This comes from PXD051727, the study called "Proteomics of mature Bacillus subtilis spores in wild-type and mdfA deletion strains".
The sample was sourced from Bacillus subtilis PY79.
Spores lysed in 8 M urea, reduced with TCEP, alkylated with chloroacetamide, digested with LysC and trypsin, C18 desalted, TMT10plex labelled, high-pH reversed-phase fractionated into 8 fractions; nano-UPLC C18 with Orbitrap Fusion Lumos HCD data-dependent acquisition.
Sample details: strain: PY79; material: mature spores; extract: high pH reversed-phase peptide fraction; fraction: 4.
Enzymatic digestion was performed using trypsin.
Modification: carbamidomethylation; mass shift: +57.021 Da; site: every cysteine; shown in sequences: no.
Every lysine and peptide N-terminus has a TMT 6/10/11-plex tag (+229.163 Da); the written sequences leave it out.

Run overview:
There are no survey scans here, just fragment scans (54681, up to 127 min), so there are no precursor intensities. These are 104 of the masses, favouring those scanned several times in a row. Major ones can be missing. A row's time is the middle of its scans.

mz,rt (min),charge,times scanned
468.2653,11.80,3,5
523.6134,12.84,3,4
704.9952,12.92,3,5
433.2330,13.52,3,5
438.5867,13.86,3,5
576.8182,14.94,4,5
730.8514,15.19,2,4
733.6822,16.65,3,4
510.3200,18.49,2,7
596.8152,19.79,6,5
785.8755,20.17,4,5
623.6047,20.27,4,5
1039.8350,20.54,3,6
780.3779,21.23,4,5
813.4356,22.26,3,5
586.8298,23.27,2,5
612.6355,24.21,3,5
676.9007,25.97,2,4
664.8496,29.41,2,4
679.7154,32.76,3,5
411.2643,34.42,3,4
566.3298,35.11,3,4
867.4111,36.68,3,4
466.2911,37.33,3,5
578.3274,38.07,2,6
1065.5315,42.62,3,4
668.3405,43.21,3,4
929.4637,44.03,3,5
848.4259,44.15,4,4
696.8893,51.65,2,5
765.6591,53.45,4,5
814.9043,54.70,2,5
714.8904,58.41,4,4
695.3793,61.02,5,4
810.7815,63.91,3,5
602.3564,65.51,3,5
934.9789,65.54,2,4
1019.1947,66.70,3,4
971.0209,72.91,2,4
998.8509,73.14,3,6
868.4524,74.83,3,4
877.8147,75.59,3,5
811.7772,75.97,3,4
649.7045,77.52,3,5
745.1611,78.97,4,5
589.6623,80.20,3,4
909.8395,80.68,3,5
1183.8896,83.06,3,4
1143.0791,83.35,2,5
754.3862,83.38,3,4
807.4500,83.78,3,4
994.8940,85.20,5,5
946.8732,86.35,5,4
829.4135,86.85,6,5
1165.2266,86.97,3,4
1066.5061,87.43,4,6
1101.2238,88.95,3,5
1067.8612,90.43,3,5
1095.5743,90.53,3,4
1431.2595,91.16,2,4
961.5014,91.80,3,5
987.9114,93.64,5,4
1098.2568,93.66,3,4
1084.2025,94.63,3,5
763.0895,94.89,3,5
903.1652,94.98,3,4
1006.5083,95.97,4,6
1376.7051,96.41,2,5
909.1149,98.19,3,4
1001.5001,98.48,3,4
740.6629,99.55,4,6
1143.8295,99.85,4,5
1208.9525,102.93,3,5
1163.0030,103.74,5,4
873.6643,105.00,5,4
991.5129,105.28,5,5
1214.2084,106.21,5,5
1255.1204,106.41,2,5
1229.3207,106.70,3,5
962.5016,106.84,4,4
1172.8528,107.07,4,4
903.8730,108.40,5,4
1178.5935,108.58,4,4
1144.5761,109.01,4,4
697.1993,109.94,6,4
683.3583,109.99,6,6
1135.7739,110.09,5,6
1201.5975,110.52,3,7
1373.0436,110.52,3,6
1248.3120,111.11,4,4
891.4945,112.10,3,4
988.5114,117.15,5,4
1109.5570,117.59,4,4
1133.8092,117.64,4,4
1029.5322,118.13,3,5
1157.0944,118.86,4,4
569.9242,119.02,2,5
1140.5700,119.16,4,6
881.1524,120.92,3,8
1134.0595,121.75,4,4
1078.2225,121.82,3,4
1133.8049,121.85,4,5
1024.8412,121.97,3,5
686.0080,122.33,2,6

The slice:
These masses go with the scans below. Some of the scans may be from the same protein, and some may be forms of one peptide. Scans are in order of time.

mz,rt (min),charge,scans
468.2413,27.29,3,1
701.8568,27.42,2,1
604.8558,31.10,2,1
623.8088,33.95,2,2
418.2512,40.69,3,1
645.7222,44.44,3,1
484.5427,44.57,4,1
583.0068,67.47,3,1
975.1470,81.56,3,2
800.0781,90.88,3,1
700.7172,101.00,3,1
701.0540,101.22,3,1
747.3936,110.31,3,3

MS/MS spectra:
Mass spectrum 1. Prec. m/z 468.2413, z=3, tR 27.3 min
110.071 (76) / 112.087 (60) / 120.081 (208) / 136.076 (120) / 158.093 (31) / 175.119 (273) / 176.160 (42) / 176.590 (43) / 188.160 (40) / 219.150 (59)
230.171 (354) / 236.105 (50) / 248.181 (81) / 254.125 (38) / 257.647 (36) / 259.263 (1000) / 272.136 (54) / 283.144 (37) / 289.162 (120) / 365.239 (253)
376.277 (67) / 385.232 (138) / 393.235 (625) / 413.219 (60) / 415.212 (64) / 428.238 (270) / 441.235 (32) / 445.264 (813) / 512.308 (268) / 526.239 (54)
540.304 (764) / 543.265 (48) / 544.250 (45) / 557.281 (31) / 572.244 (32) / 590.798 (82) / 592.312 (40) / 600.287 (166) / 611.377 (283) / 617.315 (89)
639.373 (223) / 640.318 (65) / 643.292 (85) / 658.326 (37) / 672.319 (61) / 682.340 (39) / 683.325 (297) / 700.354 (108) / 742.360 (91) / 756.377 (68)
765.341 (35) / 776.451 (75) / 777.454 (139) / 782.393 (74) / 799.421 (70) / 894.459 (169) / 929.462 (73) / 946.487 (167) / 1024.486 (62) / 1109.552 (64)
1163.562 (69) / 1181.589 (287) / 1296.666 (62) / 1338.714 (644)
ID: YFVM(ox)GDNRR [high]
Peak assignments:
y3	445.264
b2	540.304
b1	393.235
cleaved tag	230.171
a3	611.377
y1	175.119
y3-NH3	428.238
a2	512.308
a1	365.239
b3	639.373
immonium F	120.081
b6-CH4SO	894.459
y8-CH4SO	946.487
y5-NH3	600.287
immonium Y	136.076
y6-CH4SO	700.354
y5	617.315
y7-CH4SO	799.421
immonium R-NH3	112.087
y4-NH3^2	272.136
y4-NH3	543.265
y1-NH3	158.093

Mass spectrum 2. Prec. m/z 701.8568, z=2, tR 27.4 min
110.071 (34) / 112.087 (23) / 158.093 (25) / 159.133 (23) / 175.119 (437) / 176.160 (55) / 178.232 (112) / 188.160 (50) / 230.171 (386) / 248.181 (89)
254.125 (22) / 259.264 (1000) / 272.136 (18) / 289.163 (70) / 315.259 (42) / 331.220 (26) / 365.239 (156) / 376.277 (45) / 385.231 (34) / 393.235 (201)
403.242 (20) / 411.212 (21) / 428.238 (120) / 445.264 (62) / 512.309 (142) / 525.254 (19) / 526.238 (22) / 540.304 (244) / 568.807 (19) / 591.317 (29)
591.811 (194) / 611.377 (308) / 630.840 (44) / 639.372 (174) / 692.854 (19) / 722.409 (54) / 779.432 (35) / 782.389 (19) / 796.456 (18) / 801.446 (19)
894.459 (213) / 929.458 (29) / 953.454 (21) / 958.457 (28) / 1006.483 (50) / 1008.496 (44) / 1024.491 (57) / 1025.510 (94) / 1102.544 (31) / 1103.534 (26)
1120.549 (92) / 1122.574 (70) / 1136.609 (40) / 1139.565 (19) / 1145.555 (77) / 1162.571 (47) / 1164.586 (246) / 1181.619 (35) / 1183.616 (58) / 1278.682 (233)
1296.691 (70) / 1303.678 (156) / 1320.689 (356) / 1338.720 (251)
Same neutral mass as scan 1, at another charge and at about the same time. Recurring here: that scan's b1, b2, b3, y1 and y3.
ID: YFVM(ox)GDNRR [very high]
Peak assignments:
y1	175.119
cleaved tag	230.171
a3	611.377
b2	540.304
b6-CH4SO	894.459
b1	393.235
b3	639.372
a1	365.239
a2	512.309
y3-NH3	428.238
y3	445.264
b4-CH4SO	722.409
b7-CH4SO	1008.496
b5-CH4SO	779.432
b6	958.457
y2	331.220
y1-NH3	158.093
immonium R-NH3	112.087
parent-H2O^2	692.854
y4-NH3^2	272.136

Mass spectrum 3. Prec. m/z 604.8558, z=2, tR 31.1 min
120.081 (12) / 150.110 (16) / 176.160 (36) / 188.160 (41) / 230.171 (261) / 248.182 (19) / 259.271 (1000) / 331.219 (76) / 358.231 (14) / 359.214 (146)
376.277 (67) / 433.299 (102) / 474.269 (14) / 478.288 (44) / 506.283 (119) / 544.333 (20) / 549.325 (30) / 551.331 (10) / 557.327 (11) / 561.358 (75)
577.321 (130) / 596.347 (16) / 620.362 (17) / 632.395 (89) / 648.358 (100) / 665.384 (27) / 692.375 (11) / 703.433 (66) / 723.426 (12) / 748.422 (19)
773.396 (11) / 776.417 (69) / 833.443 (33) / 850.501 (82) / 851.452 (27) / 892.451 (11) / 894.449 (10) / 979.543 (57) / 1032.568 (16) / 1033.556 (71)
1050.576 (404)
ID: EFAAQGK [high]
Peak assignments:
cleaved tag	230.171
b1	359.214
b3	577.321
b2	506.283
y2	433.299
b4	648.358
y4	632.395
y6	850.501
a1	331.219
y3	561.358
b5	776.417
y1	376.277
y5	703.433
a2	478.288
b6	833.443
a3	549.325
y3-NH3	544.333
a5	748.422
a4	620.362
parent-NH3^2	596.347
immonium F	120.081

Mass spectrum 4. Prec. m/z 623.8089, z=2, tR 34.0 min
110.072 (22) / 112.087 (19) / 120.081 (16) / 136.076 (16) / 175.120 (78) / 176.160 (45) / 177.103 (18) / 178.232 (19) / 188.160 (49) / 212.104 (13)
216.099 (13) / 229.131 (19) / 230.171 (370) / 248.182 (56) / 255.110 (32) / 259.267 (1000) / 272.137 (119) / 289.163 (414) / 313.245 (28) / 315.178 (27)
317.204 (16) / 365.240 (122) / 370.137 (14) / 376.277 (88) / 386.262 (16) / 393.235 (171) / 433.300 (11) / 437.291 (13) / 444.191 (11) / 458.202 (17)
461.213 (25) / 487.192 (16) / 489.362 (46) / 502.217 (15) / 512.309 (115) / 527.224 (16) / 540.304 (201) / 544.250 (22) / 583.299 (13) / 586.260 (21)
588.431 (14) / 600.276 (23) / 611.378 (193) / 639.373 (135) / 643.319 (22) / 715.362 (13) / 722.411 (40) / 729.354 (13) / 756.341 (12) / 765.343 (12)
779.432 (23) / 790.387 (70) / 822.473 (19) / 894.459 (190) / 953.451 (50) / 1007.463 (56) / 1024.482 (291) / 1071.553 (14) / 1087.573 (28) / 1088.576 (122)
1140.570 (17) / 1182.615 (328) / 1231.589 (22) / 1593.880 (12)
Relative to scan 2, this peptide measures about 156.10 Da lighter. Recurring here: that scan's b1, b2, b3 and y1. Moved by the same mass: that scan's y3 to 289.163 (y2 here).
ID: YFVM(ox)GDNR [very high]
Peak assignments:
y2	289.163
cleaved tag	230.171
b2	540.304
a3	611.378
b6-CH4SO	894.459
b1	393.235
b3	639.373
a1	365.240
y2-NH3	272.137
a2	512.309
y1	175.120
y7-CH4SO	790.387
b4-CH4SO	722.411
y4	461.213
b5-CH4SO	779.432
y6-CH4SO	643.319
y5-CH4SO	544.250
immonium R-NH3	112.087
immonium F	120.081
immonium Y	136.076
y4-NH3	444.191

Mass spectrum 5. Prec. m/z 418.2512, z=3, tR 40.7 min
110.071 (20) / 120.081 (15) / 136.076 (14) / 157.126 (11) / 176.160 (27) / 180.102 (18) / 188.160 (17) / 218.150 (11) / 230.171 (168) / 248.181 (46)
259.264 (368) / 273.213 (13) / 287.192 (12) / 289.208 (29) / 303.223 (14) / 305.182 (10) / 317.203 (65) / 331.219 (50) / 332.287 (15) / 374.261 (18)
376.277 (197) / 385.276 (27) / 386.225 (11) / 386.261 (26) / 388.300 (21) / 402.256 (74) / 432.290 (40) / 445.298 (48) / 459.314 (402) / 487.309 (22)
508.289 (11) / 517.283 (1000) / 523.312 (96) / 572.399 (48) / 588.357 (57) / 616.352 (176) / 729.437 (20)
ID: TADVLM(ox)K via the M+1 peak [very high]
Peak assignments:
b3	517.283
y2-CH4SO	459.314
y1	376.277
b4	616.352
cleaved tag	230.171
y2	523.312
b2	402.256
a4	588.357
b1	331.219
y3-CH4SO	572.399
b5	729.437
a2	374.261
a1	303.223

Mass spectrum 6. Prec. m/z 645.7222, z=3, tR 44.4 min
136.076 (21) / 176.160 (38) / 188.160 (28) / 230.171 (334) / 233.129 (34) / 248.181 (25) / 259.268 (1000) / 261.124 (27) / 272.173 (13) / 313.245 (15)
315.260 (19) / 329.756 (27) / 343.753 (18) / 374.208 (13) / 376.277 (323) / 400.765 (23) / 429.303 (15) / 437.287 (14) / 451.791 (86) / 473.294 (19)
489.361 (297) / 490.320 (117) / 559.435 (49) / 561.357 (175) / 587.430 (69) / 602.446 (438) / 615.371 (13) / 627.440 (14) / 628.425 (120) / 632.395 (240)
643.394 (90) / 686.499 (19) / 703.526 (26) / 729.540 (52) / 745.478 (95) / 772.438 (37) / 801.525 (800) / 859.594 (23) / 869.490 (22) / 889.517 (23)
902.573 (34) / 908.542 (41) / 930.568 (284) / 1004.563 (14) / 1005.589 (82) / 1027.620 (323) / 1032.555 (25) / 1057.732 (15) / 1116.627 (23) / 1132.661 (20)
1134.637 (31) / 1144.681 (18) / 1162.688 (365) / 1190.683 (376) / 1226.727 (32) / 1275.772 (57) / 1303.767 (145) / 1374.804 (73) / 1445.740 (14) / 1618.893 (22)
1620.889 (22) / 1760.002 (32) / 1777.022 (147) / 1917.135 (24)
ID: KVDEPYLAANK [very high]
Peak assignments:
b3	801.525
b6	1190.683
a6	1162.688
cleaved tag	230.171
y1	376.277
b5	1027.620
b4	930.568
y4	632.395
y3	561.357
b7	1303.767
y2	490.320
y5	745.478
y7	1005.589
b8	1374.804
b1	587.430
a7	1275.772
a1	559.435
y6	908.542
internal PY-CO	233.129
a4	902.573
y8	1134.637
internal PY	261.124
y8-H2O	1116.627
immonium Y	136.076
b2	686.499
y2-NH3	473.294
b2^2	343.753
y4-NH3	615.371
internal PYL	374.208

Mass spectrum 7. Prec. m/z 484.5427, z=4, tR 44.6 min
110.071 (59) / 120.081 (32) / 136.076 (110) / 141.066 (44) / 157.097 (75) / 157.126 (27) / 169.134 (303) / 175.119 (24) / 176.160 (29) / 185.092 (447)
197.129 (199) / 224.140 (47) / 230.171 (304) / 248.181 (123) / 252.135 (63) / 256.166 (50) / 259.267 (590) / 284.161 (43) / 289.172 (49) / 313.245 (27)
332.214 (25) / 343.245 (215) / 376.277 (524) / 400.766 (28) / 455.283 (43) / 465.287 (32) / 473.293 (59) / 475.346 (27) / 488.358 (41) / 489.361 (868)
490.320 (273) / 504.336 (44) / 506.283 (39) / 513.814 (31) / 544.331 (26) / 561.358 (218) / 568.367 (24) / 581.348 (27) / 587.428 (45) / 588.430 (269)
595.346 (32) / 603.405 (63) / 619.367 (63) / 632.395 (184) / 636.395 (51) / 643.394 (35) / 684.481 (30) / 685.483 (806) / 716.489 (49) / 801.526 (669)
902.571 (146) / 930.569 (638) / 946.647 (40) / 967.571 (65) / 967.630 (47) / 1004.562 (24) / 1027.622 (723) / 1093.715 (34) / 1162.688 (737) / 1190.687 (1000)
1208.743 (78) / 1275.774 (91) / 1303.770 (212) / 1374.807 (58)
Same neutral mass as scan 6, in a different charge state and at about the same time. The peaks in common include that scan's b5, b6, b7, b8, y1, y2, y3 and y4.
ID: KVDEPYLAANK [very high]
Peak assignments:
b6	1190.687
a6	1162.688
b5	1027.622
b3	801.526
b4	930.569
y1	376.277
cleaved tag	230.171
y2	490.320
y3	561.358
b7	1303.770
y4	632.395
a4	902.571
immonium Y	136.076
a7	1275.774
y2-NH3	473.293
b8	1374.807
internal LAA	256.166
b1	587.428
y3-NH3	544.331

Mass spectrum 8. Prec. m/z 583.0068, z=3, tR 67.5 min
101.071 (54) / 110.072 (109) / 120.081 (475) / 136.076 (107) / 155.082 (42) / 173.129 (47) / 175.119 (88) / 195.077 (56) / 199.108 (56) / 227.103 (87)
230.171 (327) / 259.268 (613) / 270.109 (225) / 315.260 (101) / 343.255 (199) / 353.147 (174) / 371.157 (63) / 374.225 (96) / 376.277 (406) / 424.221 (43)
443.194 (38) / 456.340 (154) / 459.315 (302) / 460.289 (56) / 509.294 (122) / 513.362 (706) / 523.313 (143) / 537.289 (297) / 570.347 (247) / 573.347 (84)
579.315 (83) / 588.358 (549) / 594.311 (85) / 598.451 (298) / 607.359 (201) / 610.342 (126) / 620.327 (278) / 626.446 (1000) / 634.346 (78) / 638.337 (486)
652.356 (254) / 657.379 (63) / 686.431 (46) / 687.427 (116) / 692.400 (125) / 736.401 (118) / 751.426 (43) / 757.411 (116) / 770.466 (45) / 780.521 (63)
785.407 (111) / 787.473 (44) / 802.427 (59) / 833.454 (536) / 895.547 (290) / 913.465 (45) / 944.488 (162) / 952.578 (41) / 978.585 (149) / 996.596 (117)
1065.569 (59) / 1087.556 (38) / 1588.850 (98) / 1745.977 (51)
ID: IIGLPGDTVEM(ox)K [very high]
Peak assignments:
b4	626.446
b3	513.362
y3-CH4SO	588.358
y1	376.277
cleaved tag	230.171
y2-CH4SO	459.315
a4	598.451
b7	895.547
y3	652.356
internal PGD	270.109
b1	343.255
b2	456.340
b8-H2O	978.585
y2	523.313
b8	996.596
y4-CH4SO	687.427
a1	315.260
y3-H2O	634.346
internal PGDT	371.157
b6	780.521
y4	751.426
Probably co-isolated: SGYTFQPEFSVVR, 3+, precursor 582.64. Ions: y1 175.119, b2 374.225, y4 460.289, b3 537.289, y5 607.359, b4 638.337, y6 736.401, b5 785.407, y7 833.454, b6 913.465

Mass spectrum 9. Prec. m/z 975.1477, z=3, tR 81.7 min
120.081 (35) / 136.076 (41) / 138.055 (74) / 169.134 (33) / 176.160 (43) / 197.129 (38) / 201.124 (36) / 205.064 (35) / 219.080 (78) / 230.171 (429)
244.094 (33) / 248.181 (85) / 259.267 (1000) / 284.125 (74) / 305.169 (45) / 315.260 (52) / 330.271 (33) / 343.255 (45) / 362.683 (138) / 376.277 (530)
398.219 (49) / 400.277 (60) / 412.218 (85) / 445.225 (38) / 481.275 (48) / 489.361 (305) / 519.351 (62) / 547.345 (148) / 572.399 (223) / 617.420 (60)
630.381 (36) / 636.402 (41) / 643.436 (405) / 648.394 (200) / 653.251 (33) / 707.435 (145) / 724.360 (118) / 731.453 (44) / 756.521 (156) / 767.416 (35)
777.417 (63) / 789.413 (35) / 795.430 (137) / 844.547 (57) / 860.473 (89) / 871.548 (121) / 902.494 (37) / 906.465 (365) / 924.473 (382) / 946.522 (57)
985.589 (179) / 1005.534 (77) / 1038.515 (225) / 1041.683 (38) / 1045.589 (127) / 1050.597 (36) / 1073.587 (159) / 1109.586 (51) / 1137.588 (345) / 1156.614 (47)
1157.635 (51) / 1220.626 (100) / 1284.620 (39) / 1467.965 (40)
ID: none found

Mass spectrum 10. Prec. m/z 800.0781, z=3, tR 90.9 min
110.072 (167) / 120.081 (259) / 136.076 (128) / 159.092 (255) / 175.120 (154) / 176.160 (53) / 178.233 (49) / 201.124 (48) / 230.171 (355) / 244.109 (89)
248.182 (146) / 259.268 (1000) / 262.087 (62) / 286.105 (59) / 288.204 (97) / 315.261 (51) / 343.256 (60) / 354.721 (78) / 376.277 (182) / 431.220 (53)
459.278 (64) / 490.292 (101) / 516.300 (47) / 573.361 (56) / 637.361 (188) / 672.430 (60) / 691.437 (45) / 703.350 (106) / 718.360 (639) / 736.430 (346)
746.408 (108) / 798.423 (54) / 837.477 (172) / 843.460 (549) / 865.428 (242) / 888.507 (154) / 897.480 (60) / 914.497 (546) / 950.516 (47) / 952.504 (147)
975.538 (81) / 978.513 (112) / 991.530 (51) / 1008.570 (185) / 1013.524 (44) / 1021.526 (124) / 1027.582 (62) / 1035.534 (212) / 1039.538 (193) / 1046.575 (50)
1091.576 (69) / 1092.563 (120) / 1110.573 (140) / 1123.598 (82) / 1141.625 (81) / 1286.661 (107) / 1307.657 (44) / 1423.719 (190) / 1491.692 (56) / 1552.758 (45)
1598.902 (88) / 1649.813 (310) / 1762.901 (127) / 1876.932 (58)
ID: LM(ox)FVTDSAM(ox)NIAPSLEELR [very high]
Peak assignments:
y7	843.460
y8	914.497
cleaved tag	230.171
b4	736.430
immonium F	120.081
b7	1039.538
b3	637.361
b5	837.477
b6-CH4SO	888.507
y1	175.120
b6	952.504
b8	1110.573
b7-H2O	1021.526
b8-H2O	1092.563
y6	746.408
b2	490.292
y2	288.204
b7-CH4SO	975.538
y10	1141.625
y9	1027.582
b1	343.256
b4-CH4SO	672.430
b3-CH4SO	573.361
a1	315.261
b8-CH4SO	1046.575
b10-CH4SO	1307.657

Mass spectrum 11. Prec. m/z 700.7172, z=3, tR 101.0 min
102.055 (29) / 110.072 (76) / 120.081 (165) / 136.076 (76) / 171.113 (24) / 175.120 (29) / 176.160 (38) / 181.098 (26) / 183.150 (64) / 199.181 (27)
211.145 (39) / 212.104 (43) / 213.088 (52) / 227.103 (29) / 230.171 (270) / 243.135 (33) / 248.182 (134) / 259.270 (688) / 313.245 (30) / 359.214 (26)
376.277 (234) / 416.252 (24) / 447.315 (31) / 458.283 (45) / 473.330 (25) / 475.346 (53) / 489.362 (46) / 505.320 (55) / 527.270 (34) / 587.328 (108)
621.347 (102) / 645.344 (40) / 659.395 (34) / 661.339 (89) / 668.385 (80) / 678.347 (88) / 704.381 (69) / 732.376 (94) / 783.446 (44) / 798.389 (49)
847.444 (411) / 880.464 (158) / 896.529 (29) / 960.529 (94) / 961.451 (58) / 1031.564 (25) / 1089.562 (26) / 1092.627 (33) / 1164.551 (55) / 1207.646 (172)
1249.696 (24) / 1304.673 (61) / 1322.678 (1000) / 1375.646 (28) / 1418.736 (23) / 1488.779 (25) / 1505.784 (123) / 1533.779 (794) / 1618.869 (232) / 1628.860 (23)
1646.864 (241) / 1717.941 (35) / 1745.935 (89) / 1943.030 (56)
ID: LEDLM(ox)IFLPDYEK [very high]
Peak assignments:
b5	847.444
cleaved tag	230.171
y1	376.277
immonium F	120.081
y5	880.464
b3	587.328
b6	960.529
y3	668.385
immonium Y	136.076
y2	505.320
b5-CH4SO	783.446
immonium E	102.055
b6-CH4SO	896.529
y11	1628.860

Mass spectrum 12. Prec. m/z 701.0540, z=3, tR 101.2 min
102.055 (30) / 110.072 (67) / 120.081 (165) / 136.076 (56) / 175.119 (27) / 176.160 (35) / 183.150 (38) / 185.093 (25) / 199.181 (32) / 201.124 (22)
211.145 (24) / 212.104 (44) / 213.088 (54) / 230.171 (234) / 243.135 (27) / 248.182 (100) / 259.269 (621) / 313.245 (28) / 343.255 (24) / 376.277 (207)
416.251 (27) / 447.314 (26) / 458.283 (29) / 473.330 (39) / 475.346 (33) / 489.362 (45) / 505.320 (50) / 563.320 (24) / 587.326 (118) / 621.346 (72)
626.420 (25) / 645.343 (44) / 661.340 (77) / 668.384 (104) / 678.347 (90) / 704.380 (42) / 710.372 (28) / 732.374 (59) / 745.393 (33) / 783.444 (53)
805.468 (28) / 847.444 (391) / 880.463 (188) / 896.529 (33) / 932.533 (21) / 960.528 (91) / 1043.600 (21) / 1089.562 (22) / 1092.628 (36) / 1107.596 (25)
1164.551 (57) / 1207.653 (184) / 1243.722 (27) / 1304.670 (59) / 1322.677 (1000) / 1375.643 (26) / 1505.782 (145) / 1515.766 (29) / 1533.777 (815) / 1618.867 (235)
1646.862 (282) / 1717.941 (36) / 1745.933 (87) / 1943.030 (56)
ID: LEDLM(ox)IFLPDYEK via the M+1 peak [very high]
Peak assignments:
b5	847.444
cleaved tag	230.171
y1	376.277
y5	880.463
immonium F	120.081
b3	587.326
y3	668.384
b6	960.528
immonium Y	136.076
b5-CH4SO	783.444
y2	505.320
b6-CH4SO	896.529
immonium E	102.055
b7	1107.596
b1	343.255
b7-CH4SO	1043.600
a6	932.533

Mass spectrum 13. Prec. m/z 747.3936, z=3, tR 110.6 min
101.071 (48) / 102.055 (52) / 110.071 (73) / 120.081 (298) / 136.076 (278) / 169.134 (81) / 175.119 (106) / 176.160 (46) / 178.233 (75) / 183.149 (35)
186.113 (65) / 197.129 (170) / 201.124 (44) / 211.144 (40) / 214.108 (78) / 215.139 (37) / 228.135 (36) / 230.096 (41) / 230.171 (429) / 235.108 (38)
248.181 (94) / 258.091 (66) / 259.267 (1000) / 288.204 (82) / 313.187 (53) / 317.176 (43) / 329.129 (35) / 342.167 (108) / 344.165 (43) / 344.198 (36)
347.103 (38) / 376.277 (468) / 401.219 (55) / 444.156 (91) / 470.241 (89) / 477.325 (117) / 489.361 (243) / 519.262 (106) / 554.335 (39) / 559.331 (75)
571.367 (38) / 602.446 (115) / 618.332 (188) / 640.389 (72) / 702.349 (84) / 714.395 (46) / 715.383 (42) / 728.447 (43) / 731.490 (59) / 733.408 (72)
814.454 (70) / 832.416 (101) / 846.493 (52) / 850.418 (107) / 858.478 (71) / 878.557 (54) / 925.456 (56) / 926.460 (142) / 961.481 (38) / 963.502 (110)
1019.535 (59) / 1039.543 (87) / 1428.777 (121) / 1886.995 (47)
ID: SSDVPVM(ox)IFSSLITDDLR [high]
Peak assignments:
cleaved tag	230.171
immonium F	120.081
b4	618.332
y1	175.119
b3	519.262
y2	288.204
b6	814.454
y9	1019.535
b5	715.383
b7	961.481

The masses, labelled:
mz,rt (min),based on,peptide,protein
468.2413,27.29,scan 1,YFVM(ox)GDNRR,sipS
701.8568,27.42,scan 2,YFVM(ox)GDNRR,sipS
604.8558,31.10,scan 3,EFAAQGK,-
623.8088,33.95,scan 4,YFVM(ox)GDNR,sipS (or a close relative)
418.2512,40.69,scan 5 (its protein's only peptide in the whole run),TADVLM(ox)K via the M+1 peak,yqiS (rests on one peptide)
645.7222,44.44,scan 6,KVDEPYLAANK,sipS
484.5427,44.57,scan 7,KVDEPYLAANK,sipS
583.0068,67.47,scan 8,IIGLPGDTVEM(ox)K,sipS
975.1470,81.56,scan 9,not assigned,-
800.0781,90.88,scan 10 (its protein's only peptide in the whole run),LM(ox)FVTDSAM(ox)NIAPSLEELR,yqiS (rests on one peptide)
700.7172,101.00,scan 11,LEDLM(ox)IFLPDYEK,cheV
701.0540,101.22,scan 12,LEDLM(ox)IFLPDYEK via the M+1 peak,cheV
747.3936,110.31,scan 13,SSDVPVM(ox)IFSSLITDDLR,cheV

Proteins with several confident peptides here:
- Scans 1, 2, 4, 6, 7 and 8: 4 peptides of Signal peptidase I S (sipS, P28628). These scans cover residues 85-96, 106-116 and 141-149 of its 184 residues. 1 of the peptides could also come from a close relative.
- Scans 5 and 10: 2 peptides of Probable phosphate butyryltransferase (yqiS, P54530). These scans cover residues 87-93 and 132-150 of its 299 residues.
- Scans 11, 12 and 13: 2 peptides of Chemotaxis protein CheV (cheV, P37599). These scans cover residues 135-147 and 256-273 of its 303 residues.